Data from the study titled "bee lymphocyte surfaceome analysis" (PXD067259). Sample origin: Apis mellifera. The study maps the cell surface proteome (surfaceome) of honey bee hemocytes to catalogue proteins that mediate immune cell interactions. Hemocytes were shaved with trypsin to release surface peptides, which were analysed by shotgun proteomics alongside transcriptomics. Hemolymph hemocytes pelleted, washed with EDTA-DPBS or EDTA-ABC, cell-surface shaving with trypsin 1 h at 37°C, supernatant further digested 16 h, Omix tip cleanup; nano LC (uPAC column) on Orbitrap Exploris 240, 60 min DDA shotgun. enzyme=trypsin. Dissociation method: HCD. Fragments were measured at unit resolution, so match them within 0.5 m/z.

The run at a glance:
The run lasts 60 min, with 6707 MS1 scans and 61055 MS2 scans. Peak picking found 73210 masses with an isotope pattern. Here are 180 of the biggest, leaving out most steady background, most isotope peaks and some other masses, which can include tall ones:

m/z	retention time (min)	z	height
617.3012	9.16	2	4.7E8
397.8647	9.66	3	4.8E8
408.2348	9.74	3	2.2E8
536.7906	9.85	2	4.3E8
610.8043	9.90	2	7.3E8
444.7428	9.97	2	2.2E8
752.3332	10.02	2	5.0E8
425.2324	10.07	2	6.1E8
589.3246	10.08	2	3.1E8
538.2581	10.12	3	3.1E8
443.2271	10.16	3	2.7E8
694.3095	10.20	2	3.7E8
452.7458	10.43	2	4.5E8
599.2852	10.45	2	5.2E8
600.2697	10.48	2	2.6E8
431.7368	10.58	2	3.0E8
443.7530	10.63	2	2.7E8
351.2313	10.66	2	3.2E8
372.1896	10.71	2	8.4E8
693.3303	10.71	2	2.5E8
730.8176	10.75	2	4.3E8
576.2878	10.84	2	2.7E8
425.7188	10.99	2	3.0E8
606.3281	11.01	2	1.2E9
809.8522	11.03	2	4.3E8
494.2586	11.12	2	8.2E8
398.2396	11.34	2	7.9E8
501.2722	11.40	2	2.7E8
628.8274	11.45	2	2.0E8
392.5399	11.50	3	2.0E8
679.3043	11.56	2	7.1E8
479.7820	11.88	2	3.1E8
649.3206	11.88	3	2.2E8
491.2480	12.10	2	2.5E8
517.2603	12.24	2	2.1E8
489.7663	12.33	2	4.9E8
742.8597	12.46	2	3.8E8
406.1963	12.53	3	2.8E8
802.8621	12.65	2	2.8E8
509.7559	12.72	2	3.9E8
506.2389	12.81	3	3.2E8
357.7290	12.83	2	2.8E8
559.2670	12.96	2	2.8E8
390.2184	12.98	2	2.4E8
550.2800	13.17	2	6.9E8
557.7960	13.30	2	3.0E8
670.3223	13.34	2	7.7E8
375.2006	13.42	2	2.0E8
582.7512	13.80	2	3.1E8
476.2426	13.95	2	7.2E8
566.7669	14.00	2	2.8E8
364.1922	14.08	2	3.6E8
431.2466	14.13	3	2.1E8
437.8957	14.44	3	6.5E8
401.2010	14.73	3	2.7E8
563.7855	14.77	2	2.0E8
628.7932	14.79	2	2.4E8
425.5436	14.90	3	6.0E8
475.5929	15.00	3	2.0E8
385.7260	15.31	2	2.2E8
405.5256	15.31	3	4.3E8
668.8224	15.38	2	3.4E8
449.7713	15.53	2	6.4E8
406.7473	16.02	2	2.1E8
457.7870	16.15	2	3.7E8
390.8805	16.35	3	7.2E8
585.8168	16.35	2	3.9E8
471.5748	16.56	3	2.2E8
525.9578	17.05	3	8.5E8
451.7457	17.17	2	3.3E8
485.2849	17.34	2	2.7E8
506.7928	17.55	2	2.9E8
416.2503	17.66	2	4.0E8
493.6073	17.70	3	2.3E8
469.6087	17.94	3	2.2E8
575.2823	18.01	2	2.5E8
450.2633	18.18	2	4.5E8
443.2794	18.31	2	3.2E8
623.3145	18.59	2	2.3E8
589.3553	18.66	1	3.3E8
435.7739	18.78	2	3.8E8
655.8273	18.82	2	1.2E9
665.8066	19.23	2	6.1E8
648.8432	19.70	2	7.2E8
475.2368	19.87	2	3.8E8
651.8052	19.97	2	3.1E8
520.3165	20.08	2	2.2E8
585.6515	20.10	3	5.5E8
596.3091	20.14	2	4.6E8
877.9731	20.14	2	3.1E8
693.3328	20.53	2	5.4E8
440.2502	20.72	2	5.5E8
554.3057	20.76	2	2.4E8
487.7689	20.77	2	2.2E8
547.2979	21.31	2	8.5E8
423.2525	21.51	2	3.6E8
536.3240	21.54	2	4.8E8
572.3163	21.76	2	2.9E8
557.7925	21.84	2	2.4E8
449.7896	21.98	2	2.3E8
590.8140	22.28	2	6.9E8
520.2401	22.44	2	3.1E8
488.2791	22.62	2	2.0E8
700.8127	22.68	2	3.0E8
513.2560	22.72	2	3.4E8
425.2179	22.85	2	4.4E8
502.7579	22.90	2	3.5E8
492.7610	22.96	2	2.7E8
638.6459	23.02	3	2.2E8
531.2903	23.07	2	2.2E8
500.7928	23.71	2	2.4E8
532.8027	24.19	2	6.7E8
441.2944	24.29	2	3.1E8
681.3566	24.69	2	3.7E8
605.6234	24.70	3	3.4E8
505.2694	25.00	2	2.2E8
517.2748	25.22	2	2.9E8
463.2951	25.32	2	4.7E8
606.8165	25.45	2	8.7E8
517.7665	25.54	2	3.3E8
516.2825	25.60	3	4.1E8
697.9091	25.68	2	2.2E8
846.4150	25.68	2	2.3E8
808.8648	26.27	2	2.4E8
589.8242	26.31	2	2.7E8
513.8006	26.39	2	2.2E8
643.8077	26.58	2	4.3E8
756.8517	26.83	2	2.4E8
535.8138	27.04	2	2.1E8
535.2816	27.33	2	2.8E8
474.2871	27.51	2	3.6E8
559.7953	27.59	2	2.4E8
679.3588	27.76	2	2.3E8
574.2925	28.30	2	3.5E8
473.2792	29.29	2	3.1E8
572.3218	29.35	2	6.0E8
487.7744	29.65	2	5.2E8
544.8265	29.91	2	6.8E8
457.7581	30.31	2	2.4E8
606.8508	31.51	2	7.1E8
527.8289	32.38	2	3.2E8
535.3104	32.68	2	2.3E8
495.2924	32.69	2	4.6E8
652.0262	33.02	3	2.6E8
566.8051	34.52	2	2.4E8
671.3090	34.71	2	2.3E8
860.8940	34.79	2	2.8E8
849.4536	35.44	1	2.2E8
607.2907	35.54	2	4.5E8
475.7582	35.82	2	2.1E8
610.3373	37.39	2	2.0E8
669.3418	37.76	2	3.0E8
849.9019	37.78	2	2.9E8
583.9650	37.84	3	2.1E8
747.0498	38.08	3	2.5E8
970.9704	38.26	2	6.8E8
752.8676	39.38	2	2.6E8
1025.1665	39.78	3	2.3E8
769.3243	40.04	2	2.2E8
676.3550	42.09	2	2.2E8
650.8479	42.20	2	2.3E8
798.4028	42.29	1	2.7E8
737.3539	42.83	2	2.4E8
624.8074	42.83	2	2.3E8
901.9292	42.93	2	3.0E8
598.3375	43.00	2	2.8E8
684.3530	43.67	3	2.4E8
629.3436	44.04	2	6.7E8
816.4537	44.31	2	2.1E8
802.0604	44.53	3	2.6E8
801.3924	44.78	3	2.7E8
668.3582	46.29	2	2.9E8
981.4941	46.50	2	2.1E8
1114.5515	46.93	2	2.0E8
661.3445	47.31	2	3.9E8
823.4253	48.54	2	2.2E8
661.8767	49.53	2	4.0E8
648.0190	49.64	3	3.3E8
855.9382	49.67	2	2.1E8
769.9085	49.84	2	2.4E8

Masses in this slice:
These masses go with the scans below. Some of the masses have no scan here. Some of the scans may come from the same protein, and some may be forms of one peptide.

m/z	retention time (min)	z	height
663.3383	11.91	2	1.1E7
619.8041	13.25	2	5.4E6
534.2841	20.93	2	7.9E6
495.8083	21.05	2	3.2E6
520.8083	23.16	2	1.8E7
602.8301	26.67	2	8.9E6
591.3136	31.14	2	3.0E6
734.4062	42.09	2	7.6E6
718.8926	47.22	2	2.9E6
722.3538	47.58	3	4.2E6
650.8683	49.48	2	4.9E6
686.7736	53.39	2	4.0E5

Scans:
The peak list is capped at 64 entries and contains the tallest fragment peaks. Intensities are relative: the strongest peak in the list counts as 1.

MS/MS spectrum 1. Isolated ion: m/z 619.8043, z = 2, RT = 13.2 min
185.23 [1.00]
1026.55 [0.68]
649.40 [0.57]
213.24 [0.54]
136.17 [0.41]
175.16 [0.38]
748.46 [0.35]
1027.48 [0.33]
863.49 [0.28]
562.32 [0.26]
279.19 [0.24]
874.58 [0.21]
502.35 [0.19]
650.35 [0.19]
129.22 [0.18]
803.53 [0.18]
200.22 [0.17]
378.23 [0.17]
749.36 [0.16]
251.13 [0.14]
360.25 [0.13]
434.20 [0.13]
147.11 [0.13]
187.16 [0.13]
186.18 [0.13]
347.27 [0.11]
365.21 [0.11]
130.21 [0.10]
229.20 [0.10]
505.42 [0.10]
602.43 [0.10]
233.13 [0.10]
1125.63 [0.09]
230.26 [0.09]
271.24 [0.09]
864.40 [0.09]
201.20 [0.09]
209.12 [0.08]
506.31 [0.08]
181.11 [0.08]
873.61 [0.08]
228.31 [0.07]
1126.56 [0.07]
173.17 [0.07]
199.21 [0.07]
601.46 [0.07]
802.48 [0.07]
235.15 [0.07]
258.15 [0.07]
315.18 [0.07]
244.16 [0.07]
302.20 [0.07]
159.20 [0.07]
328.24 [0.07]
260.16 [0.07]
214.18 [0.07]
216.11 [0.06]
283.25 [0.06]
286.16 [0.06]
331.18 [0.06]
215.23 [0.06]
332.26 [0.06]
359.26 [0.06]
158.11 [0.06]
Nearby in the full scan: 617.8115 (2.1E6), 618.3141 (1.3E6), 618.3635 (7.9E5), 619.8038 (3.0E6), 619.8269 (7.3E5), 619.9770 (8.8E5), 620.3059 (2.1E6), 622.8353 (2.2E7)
Peptide matches:
* IVYDVSGAGSDR (prob. 99%)
From: Coatomer subunit beta (LOC725057, A0A7M7MM85)
Ions assigned: immonium Y = 136.17, y1-NH3+ = 158.11, y1+ = 175.16, a2+ = 185.23, b2+ = 213.24, y3-NH3+ = 360.25, y4+ = 434.20, y5+ = 505.42, y6+ = 562.32, y7+ = 649.40, y7+ isotope = 650.35, y8+ = 748.46, y8+ isotope = 749.36, y9+ = 863.49, y9+ isotope = 864.40, y10+ = 1026.55, y10+ isotope = 1027.48, y11+ = 1125.63, y11+ isotope = 1126.56

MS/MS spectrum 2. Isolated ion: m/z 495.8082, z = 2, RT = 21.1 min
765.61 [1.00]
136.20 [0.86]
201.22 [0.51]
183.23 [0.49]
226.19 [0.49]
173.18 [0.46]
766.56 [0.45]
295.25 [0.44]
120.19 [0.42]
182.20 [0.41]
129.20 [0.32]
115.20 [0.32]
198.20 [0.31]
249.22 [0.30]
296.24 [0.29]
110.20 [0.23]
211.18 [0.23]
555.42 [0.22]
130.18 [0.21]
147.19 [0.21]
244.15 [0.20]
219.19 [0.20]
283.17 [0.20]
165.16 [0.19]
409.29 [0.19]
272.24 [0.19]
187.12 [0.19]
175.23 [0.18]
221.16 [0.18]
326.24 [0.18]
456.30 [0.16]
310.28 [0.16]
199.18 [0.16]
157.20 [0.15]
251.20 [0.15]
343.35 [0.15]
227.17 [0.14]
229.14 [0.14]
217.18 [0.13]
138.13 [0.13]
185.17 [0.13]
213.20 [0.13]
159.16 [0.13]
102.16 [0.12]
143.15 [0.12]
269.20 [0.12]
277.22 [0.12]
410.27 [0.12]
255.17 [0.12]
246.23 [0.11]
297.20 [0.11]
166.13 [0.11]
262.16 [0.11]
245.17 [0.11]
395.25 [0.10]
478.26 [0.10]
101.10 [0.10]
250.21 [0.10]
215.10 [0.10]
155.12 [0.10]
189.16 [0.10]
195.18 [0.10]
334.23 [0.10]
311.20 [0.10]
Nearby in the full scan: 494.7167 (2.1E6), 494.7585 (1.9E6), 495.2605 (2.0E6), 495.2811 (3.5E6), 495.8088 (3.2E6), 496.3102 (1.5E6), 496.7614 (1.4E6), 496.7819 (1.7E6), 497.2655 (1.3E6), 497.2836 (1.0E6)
Peptide matches:
* PQPIVLAPR (prob. 99%)
From: Coatomer subunit beta (LOC725057, A0A7M7MM85)
Ions assigned: y1-H2O+ = 157.20, y1+ = 175.23, a2+ = 198.20, b2+ = 226.19, y2-NH3+ = 255.17, y2+ = 272.24, a3+ = 295.25, y3+ = 343.35, y4+ = 456.30, y5+ = 555.42, y7+ = 765.61, y7+ isotope = 766.56

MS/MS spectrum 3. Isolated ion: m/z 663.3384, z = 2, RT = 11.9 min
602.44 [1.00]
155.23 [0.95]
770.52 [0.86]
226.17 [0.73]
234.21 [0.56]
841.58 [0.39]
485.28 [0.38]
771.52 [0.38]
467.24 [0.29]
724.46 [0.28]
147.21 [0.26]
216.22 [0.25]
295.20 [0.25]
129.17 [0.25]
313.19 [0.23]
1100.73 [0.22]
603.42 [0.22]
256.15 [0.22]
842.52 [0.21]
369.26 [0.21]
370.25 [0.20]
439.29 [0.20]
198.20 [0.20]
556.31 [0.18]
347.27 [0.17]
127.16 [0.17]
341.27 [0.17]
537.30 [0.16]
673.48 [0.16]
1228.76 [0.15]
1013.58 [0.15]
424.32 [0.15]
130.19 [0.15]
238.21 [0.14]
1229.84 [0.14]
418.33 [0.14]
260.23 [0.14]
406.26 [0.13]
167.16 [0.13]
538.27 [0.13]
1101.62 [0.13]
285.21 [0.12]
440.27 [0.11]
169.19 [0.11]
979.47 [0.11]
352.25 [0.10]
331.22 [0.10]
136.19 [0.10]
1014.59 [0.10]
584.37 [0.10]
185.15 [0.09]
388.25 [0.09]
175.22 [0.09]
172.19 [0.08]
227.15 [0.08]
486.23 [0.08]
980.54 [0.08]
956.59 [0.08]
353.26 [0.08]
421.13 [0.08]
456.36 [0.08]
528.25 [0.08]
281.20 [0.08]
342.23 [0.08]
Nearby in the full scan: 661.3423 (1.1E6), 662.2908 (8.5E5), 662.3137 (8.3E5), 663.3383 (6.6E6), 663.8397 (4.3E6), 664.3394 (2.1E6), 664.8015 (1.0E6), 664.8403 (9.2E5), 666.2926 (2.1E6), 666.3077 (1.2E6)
Peptide matches:
* PGASGDAPAPSALSK (prob. 99%)
From: Coatomer subunit beta (LOC725057, A0A7M7MM85)
Ions assigned: a2+ = 127.16, y1-H2O+ = 129.17, y1+ = 147.21, b2+ = 155.23, a3+ = 198.20, y2-H2O+ = 216.22, b3+ = 226.17, y2+ = 234.21, a4+ = 285.21, b4-H2O+ = 295.20, b4+ = 313.19, y3+ = 347.27, b5-H2O+ = 352.25, b5+ = 370.25, y4+ = 418.33, b6-H2O+ = 467.24, b6+ = 485.28, b6+ isotope = 486.23, b7+ = 556.31, y6-H2O+ = 584.37, y6+ = 602.44, y6+ isotope = 603.42, y7+ = 673.48, b9+ = 724.46, y8+ = 770.52, y8+ isotope = 771.52, y9+ = 841.58, y9+ isotope = 842.52, y10+ = 956.59, b12+ = 979.47, b12+ isotope = 980.54, y11+ = 1013.58, y11+ isotope = 1014.59, y12+ = 1100.73, y12+ isotope = 1101.62, y14+ = 1228.76, y14+ isotope = 1229.84

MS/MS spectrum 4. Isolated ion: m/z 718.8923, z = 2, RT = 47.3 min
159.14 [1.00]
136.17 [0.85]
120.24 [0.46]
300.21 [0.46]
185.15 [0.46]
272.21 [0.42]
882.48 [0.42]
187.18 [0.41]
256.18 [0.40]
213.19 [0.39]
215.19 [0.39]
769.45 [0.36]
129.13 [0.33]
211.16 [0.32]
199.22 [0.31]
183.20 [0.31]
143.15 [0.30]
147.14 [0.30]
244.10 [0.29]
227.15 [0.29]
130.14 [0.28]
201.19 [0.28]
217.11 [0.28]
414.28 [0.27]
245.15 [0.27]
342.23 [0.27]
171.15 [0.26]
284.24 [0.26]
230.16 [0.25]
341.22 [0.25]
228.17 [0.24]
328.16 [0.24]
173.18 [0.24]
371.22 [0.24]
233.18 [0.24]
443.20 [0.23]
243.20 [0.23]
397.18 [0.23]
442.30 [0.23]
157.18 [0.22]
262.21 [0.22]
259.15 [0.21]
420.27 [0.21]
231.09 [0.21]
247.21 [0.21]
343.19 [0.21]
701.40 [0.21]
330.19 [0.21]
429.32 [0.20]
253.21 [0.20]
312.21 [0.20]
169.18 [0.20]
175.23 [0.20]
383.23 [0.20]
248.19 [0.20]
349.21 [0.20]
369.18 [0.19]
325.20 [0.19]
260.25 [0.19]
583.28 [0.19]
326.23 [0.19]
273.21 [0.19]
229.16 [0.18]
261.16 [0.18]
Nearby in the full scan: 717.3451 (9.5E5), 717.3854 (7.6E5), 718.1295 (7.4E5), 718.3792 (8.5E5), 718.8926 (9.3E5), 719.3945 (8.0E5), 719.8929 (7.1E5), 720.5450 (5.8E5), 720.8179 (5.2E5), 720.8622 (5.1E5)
Peptide matches:
* AALWILGEYATTK (prob. 99%)
From: Coatomer subunit beta (LOC725057, A0A7M7MM85)
Ions assigned: y1-H2O+ = 129.13, immonium Y = 136.17, b2+ = 143.15, y1+ = 147.14, immonium W = 159.14, y2-H2O+ = 230.16, y2+ = 248.19, b3+ = 256.18, y3+ = 349.21, a4+ = 414.28, y4+ = 420.27, b4+ = 442.30, y5+ = 583.28, y7+ = 769.45, y8+ = 882.48

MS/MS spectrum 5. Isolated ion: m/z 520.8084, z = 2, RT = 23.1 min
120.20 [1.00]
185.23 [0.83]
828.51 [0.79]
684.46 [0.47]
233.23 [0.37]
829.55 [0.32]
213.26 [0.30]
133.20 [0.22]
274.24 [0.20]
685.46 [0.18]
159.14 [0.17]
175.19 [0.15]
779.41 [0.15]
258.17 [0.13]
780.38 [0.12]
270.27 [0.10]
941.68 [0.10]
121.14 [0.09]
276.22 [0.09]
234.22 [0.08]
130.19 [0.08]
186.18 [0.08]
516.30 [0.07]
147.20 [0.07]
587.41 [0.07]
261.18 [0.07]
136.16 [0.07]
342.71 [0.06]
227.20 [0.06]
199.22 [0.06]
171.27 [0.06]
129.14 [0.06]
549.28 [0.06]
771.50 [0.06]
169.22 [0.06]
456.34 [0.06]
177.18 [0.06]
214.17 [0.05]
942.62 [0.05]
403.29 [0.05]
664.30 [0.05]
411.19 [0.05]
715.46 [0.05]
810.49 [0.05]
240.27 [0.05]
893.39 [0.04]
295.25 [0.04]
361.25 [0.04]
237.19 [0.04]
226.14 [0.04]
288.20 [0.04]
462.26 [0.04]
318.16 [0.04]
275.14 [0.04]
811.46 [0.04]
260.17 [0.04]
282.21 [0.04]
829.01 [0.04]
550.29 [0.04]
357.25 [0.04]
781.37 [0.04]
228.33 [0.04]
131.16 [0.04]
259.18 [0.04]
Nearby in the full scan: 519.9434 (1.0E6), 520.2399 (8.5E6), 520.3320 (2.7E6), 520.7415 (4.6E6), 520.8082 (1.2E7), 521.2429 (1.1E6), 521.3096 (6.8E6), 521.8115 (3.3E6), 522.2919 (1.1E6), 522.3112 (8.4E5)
Peptide matches:
* VLGSPALEVR (prob. 99%)
From: Coatomer subunit beta (LOC725057, A0A7M7MM85)
Ions assigned: y1+ = 175.19, a2+ = 185.23, b2+ = 213.26, b3+ = 270.27, y2+ = 274.24, y6++ = 342.71, b4+ = 357.25, y3+ = 403.29, y4+ = 516.30, y5+ = 587.41, y6+ = 684.46, y6+ isotope = 685.46, y7+ = 771.50, y8-H2O+ = 810.49, y8+ = 828.51, y9+ = 941.68, y9+ isotope = 942.62

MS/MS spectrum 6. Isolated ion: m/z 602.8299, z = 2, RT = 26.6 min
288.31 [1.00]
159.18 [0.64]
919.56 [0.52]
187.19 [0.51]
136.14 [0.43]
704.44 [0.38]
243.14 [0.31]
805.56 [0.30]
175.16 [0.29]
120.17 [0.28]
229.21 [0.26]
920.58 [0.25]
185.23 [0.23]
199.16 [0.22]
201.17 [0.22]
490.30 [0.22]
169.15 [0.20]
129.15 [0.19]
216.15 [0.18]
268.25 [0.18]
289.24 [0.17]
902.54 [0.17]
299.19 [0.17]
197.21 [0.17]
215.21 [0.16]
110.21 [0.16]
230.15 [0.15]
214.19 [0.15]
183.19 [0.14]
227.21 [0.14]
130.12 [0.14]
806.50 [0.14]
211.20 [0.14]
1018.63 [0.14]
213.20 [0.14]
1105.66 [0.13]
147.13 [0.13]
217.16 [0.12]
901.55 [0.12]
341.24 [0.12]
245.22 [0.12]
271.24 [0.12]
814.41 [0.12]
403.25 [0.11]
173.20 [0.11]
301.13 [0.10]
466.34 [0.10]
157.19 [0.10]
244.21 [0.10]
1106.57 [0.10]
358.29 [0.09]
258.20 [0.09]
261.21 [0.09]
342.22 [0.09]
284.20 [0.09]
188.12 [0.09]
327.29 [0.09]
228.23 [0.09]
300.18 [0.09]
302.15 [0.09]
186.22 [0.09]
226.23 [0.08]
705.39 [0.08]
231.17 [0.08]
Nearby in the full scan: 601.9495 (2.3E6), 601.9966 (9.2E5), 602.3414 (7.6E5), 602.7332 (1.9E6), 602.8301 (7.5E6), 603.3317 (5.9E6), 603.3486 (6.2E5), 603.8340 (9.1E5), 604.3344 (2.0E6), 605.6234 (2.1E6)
Peptide matches:
* VSVNTTLSDLR (prob. 99%)
From: Coatomer subunit beta (LOC725057, A0A7M7MM85)
Ions assigned: y1-H2O+ = 157.19, a2+ = 159.18, b2-H2O+ = 169.15, y1+ = 175.16, b2+ = 187.19, a3+ = 258.20, b3-H2O+ = 268.25, y2-NH3+ = 271.24, y2+ = 288.31, y3+ = 403.25, y4+ = 490.30, y6+ = 704.44, y6+ isotope = 705.39, y7+ = 805.56, y7+ isotope = 806.50, y8-H2O+ = 901.55, y8-NH3+ = 902.54, y8+ = 919.56, y8+ isotope = 920.58, y9+ = 1018.63, y10+ = 1105.66, y10+ isotope = 1106.57

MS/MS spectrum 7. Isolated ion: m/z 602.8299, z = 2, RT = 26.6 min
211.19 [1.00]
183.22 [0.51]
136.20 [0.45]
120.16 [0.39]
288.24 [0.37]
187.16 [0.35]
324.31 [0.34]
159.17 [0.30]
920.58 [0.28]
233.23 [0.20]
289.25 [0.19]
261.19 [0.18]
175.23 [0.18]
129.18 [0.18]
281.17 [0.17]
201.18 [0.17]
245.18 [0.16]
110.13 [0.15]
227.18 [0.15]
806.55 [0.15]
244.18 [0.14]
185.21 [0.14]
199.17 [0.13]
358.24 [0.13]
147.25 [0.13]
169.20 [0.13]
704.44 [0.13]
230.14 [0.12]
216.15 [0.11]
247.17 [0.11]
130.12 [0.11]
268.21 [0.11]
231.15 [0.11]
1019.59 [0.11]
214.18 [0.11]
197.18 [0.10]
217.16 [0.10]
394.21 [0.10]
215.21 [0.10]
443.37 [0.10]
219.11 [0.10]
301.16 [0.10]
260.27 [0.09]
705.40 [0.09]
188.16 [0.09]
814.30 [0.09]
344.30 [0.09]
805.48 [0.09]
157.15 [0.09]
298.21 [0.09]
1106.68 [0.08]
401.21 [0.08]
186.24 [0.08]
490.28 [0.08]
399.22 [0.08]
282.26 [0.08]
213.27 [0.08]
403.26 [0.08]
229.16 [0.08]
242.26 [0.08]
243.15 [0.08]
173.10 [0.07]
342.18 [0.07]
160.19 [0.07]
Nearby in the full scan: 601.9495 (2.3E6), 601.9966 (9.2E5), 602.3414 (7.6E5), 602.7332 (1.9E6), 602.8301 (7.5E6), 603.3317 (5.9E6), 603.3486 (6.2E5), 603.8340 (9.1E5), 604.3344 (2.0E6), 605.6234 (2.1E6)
The same precursor as scan 6 and at about the same time. Recurring here: that scan's b2+, y1+, y2+, y3+, y4+, y6+ and y7+.
Peptide matches:
* VSVNTTLSDLR (prob. 90%)
From: Coatomer subunit beta (LOC725057, A0A7M7MM85)
Ions assigned: y1-H2O+ = 157.15, a2+ = 159.17, b2-H2O+ = 169.20, y1+ = 175.23, b2+ = 187.16, b3-H2O+ = 268.21, y2+ = 288.24, y3+ = 403.26, y4+ = 490.28, y6+ = 704.44, y7+ = 805.48

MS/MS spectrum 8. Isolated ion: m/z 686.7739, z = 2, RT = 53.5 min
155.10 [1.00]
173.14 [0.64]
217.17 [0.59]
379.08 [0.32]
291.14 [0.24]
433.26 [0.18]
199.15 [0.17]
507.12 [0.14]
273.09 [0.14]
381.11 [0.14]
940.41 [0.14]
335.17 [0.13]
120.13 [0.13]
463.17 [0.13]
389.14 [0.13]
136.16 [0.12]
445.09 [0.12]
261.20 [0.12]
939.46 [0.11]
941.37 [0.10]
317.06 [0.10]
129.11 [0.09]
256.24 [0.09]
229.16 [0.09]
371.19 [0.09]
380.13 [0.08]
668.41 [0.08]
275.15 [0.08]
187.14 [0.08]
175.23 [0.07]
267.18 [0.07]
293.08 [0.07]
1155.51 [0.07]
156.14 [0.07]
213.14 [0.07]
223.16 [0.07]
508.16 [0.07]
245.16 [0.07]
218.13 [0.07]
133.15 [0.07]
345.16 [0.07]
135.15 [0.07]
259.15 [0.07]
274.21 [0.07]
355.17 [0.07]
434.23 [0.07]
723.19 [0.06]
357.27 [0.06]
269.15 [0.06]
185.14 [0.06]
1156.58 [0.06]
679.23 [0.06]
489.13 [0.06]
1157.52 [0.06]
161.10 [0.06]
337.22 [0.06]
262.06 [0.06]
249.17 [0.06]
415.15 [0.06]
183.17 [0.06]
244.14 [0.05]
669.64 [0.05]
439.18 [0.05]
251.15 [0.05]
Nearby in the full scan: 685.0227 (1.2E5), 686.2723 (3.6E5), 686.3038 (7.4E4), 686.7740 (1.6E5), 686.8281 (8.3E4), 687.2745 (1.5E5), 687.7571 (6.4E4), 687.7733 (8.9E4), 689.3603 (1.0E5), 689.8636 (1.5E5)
Peptide matches: unidentified

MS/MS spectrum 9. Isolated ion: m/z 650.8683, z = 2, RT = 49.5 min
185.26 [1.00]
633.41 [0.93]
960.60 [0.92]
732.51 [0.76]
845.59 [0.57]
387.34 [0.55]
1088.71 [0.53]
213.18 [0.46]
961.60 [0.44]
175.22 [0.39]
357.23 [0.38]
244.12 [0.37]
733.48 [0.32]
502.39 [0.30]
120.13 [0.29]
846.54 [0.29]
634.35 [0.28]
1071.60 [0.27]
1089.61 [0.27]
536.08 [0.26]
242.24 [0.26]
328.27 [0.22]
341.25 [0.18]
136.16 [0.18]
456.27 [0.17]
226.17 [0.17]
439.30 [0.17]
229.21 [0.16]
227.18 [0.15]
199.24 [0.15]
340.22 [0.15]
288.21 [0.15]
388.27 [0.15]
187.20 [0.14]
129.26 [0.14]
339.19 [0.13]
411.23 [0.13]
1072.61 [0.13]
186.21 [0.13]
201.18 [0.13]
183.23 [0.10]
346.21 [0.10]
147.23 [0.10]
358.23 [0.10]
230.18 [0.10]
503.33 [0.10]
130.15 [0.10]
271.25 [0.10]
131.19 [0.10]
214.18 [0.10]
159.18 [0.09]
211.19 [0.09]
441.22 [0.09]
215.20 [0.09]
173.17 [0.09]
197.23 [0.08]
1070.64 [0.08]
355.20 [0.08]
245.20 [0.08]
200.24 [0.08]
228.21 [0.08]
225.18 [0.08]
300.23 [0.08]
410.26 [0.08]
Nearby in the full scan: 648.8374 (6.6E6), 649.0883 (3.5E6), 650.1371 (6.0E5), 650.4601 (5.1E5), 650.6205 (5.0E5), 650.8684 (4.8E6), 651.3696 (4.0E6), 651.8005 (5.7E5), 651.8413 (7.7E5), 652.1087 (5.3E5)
Peptide matches:
* VLQDLVMDVLR (prob. 99%)
From: Coatomer subunit beta (LOC725057, A0A7M7MM85)
Ions assigned: y1+ = 175.22, a2+ = 185.26, b2+ = 213.18, y2-NH3+ = 271.25, y2+ = 288.21, b3+ = 341.25, y3+ = 387.34, y3+ isotope = 388.27, b4-NH3+ = 439.30, b4+ = 456.27, y4+ = 502.39, y4+ isotope = 503.33, y5+ = 633.41, y5+ isotope = 634.35, y6+ = 732.51, y6+ isotope = 733.48, y7+ = 845.59, y7+ isotope = 846.54, y8+ = 960.60, y8+ isotope = 961.60, y9-H2O+ = 1070.64, y9-NH3+ = 1071.60, y9-NH3+ isotope = 1072.61, y9+ = 1088.71, y9+ isotope = 1089.61

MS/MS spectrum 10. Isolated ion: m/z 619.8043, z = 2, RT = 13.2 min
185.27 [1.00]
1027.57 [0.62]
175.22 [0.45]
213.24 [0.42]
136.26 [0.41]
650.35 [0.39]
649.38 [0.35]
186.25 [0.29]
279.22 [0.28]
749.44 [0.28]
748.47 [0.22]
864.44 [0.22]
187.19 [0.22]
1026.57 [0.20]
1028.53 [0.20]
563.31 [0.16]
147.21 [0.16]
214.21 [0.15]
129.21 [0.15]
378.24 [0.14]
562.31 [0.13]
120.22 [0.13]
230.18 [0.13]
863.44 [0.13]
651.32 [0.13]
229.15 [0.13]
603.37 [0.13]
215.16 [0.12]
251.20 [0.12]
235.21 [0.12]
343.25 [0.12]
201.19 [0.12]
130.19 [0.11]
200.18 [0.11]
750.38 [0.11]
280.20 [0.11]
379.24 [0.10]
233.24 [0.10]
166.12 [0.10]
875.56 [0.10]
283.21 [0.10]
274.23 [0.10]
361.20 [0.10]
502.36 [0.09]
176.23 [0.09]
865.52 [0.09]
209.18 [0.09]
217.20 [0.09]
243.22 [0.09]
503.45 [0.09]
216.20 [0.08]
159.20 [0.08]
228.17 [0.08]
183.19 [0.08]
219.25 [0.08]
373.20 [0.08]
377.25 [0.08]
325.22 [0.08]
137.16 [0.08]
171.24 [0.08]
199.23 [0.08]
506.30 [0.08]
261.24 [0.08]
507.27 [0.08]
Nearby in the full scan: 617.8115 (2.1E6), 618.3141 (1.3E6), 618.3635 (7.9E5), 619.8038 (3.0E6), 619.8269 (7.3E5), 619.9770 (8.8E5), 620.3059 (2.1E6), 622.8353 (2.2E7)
Same precursor as scan 1 and at about the same time. Shared peaks include scan 1's b2+, y1+, y6+, y7+, y8+, y9+ and y10+.
Peptide matches:
* IVYDVSGAGSDR (prob. 99%)
From: Coatomer subunit beta (LOC725057, A0A7M7MM85)
Ions assigned: immonium Y = 136.26, y1+ = 175.22, a2+ = 185.27, b2+ = 213.24, y7++ = 325.22, y3+ = 377.25, y6+ = 562.31, y11++ = 563.31, y7+ = 649.38, y8+ = 748.47, y9+ = 863.44, y10+ = 1026.57

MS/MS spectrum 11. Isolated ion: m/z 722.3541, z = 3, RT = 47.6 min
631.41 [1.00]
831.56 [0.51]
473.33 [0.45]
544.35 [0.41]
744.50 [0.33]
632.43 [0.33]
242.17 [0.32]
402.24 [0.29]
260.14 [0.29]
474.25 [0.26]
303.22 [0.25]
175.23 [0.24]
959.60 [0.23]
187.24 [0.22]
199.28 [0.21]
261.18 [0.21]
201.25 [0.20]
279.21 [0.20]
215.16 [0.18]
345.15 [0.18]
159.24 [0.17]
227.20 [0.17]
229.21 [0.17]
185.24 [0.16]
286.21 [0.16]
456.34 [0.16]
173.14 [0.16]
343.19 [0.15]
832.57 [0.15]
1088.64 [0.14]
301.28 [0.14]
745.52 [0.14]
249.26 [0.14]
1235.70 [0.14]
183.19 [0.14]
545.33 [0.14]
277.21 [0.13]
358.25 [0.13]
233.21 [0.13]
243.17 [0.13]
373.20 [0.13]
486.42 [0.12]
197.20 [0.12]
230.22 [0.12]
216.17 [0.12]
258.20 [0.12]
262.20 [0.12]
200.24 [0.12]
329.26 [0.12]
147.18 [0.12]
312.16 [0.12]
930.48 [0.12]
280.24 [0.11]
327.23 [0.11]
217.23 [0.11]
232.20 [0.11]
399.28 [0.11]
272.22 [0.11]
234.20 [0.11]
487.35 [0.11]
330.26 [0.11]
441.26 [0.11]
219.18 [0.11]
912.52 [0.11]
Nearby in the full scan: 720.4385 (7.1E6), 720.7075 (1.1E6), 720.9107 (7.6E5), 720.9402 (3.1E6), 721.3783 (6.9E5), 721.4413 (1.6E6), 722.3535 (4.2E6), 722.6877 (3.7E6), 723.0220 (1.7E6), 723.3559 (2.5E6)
Peptide matches:
* GSDLTGGAGDVFEQSLSAAVAGR (prob. 99%)
From: Coatomer subunit beta (LOC725057, A0A7M7MM85)
Ions assigned: y1+ = 175.23, y2-NH3+ = 215.16, y2+ = 232.20, b3-H2O+ = 242.17, b3+ = 260.14, y3-NH3+ = 286.21, y3+ = 303.22, b4+ = 373.20, y4+ = 402.24, y5-NH3+ or b5-H2O+ = 456.34, y5+ = 473.33, y6+ = 544.35, y6+ isotope = 545.33, y7+ = 631.41, y7+ isotope = 632.43, y8+ = 744.50, y8+ isotope = 745.52, y9+ = 831.56, y9+ isotope = 832.57, b11+ = 930.48, y10+ = 959.60, y11+ = 1088.64, y12+ = 1235.70

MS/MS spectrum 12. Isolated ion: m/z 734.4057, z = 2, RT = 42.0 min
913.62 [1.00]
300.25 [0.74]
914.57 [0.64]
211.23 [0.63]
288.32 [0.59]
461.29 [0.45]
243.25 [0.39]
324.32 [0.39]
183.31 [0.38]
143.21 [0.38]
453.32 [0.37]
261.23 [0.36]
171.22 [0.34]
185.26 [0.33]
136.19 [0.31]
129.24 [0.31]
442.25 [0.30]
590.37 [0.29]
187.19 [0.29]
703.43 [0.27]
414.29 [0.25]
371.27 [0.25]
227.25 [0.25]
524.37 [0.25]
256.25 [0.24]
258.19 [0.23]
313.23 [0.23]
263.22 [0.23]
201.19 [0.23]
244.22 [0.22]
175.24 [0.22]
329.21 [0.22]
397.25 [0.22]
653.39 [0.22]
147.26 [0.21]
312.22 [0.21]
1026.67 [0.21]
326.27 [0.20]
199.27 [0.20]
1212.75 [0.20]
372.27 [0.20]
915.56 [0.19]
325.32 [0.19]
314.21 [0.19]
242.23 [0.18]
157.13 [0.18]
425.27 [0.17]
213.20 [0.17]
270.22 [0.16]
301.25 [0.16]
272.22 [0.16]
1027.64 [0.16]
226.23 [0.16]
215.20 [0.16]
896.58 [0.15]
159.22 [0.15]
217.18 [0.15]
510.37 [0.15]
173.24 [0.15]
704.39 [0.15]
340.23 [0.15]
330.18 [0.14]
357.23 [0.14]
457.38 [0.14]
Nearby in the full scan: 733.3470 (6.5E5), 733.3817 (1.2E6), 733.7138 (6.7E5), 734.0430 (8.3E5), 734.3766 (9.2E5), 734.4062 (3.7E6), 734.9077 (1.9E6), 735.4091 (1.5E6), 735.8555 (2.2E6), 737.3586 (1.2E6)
Peptide matches:
* AALGELPLLEAENK (prob. 99%)
From: Coatomer subunit beta (LOC725057, A0A7M7MM85)
Ions assigned: y1-H2O+ = 129.24, b2+ = 143.21, y1+ = 147.26, y2-H2O+ = 243.25, b3+ = 256.25, y2+ = 261.23, b4+ = 313.23, a5+ = 414.29, b5+ = 442.25, y8++ = 457.38, y4+ = 461.29, y5+ = 590.37, y6+ = 703.43, y6+ isotope = 704.39, y8-NH3+ = 896.58, y8+ = 913.62, y8+ isotope = 914.57, y9+ = 1026.67, y9+ isotope = 1027.64, y11+ = 1212.75

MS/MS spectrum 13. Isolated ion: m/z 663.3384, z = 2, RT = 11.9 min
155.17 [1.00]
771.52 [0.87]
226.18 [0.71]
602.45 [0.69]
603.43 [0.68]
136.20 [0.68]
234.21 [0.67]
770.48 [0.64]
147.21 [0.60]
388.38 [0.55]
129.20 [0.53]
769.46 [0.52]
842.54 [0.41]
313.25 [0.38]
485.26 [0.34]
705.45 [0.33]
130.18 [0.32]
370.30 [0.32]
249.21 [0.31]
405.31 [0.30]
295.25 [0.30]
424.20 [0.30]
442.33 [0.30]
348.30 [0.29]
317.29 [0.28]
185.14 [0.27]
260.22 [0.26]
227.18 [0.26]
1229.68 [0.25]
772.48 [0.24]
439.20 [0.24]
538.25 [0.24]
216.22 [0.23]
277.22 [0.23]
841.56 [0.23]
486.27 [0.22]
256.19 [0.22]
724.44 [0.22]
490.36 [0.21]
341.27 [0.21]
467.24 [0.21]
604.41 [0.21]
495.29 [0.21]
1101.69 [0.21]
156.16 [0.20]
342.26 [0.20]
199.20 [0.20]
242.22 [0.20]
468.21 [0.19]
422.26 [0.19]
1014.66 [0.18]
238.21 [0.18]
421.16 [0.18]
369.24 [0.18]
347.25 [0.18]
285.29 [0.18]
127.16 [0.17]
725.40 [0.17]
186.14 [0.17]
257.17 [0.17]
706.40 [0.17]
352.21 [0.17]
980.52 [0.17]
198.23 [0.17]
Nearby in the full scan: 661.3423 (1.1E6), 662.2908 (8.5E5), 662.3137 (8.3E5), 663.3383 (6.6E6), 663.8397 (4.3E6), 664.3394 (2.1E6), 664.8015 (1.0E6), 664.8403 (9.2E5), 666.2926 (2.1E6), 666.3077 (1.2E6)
Same precursor as scan 3 and at about the same time. Recurring here: scan 3's b6+, b9+, y1+, y2+, y3+, y6+, y8+ and y9+.
Peptide matches:
* PGASGDAPAPSALSK (prob. 99%)
From: Coatomer subunit beta (LOC725057, A0A7M7MM85)
Ions assigned: a2+ = 127.16, y1-H2O+ = 129.20, y1+ = 147.21, b2+ = 155.17, a3+ = 198.23, y2-H2O+ = 216.22, b3+ = 226.18, y2+ = 234.21, a4+ = 285.29, b4-H2O+ = 295.25, b4+ = 313.25, y3+ = 347.25, b5-H2O+ = 352.21, b5+ = 370.30, b6-H2O+ = 467.24, b6+ = 485.26, b7-H2O+ = 538.25, y6+ = 602.45, b9+ = 724.44, y8+ = 770.48, y9+ = 841.56

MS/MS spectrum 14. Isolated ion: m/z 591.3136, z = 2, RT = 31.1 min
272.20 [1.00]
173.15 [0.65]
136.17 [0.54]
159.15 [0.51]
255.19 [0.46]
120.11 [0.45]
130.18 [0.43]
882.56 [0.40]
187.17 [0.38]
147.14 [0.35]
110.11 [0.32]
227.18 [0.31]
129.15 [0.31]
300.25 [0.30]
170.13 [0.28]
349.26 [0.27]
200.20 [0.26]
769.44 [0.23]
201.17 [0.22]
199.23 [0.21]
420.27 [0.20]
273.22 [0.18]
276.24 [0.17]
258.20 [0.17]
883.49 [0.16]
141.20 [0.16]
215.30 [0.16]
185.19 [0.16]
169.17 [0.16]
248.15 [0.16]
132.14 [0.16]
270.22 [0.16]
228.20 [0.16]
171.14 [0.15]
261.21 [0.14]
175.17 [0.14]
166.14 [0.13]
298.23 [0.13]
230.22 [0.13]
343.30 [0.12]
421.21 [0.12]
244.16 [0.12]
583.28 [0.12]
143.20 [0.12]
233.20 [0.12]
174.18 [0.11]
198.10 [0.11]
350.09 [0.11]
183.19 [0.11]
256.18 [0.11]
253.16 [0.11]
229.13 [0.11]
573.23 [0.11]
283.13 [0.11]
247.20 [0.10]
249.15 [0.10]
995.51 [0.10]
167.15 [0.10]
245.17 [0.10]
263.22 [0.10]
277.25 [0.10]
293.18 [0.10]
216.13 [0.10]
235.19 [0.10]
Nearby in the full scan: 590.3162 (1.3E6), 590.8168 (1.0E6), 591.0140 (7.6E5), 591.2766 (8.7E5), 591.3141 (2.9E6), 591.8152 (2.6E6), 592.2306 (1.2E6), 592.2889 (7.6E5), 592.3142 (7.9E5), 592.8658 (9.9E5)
Relative to scan 4, this peptide measures about 255.16 Da lighter. Recurring here: that scan's y1+, y2+, y3+, y4+, y5+, y7+ and y8+.
Peptide matches:
* WILGEYATTK (prob. 99%)
From: Coatomer subunit beta (LOC725057, A0A7M7MM85)
Ions assigned: y1-H2O+ = 129.15, y1-NH3+ = 130.18, immonium Y = 136.17, y1+ = 147.14, y2-H2O+ = 230.22, y2+ = 248.15, a2+ = 272.20, b2+ = 300.25, y3+ = 349.26, y4+ = 420.27, y5+ = 583.28, y7+ = 769.44, y8+ = 882.56, y8+ isotope = 883.49, y9+ = 995.51

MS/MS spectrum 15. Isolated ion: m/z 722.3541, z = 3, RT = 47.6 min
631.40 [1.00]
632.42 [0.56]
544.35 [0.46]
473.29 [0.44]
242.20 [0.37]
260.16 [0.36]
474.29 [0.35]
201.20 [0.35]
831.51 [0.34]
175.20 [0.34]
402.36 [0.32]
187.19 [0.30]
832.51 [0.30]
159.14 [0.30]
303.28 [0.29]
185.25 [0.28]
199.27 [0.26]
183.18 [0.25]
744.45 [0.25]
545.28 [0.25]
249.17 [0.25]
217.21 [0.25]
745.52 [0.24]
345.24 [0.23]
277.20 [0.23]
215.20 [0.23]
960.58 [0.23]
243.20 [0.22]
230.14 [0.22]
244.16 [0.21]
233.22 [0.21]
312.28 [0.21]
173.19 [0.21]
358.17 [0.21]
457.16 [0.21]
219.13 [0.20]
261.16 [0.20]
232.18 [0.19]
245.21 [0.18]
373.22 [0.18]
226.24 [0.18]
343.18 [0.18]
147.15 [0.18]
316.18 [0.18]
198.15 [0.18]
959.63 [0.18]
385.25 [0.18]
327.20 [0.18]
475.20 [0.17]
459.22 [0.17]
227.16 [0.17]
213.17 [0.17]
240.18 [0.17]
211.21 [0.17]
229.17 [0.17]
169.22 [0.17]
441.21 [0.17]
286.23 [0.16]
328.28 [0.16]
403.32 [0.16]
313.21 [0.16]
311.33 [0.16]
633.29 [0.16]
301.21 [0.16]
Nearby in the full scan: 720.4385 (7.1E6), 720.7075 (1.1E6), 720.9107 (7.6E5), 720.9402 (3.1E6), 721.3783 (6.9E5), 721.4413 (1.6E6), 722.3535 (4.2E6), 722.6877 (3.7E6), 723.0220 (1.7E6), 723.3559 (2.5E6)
The same precursor as scan 11 and at about the same time. Shared peaks include scan 11's y3+, y4+, y5+, y6+, y7+, y8+, y9+ and y10+.
Peptide matches:
* GSDLTGGAGDVFEQSLSAAVAGR (prob. 99%)
From: Coatomer subunit beta (LOC725057, A0A7M7MM85)
Ions assigned: y1+ = 175.20, b4++ = 187.19, y2-NH3+ = 215.20, y2+ = 232.18, b3-H2O+ = 242.20, b3+ = 260.16, y3-NH3+ = 286.23, y3+ = 303.28, a4+ = 345.24, b4+ = 373.22, y4-NH3+ = 385.25, y4+ = 402.36, y5+ = 473.29, y6+ = 544.35, y7+ = 631.40, y8+ = 744.45, y9+ = 831.51, y10+ = 959.63

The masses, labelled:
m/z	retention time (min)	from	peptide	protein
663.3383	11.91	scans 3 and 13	PGASGDAPAPSALSK	Coatomer subunit beta (A0A7M7MM85)
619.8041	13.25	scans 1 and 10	IVYDVSGAGSDR	Coatomer subunit beta (A0A7M7MM85)
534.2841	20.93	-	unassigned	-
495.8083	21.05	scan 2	PQPIVLAPR	Coatomer subunit beta (A0A7M7MM85)
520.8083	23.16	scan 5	VLGSPALEVR	Coatomer subunit beta (A0A7M7MM85)
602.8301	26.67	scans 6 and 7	VSVNTTLSDLR	Coatomer subunit beta (A0A7M7MM85)
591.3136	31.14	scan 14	WILGEYATTK	Coatomer subunit beta (A0A7M7MM85)
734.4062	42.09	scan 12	AALGELPLLEAENK	Coatomer subunit beta (A0A7M7MM85)
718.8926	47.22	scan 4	AALWILGEYATTK	Coatomer subunit beta (A0A7M7MM85)
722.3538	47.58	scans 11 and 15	GSDLTGGAGDVFEQSLSAAVAGR	Coatomer subunit beta (A0A7M7MM85)
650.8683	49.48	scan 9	VLQDLVMDVLR	Coatomer subunit beta (A0A7M7MM85)
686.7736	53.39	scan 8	unassigned	-

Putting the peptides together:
- Scans 1, 2, 3, 4, 5, 6, 7, 9, 10, 11, 12, 13, 14 and 15: 10 peptides of Coatomer subunit beta (LOC725057, A0A7M7MM85). These scans cover residues 318-338, 457-469, 481-494, 677-714, 771-779, 802-813 and 852-862 of its 957 residues.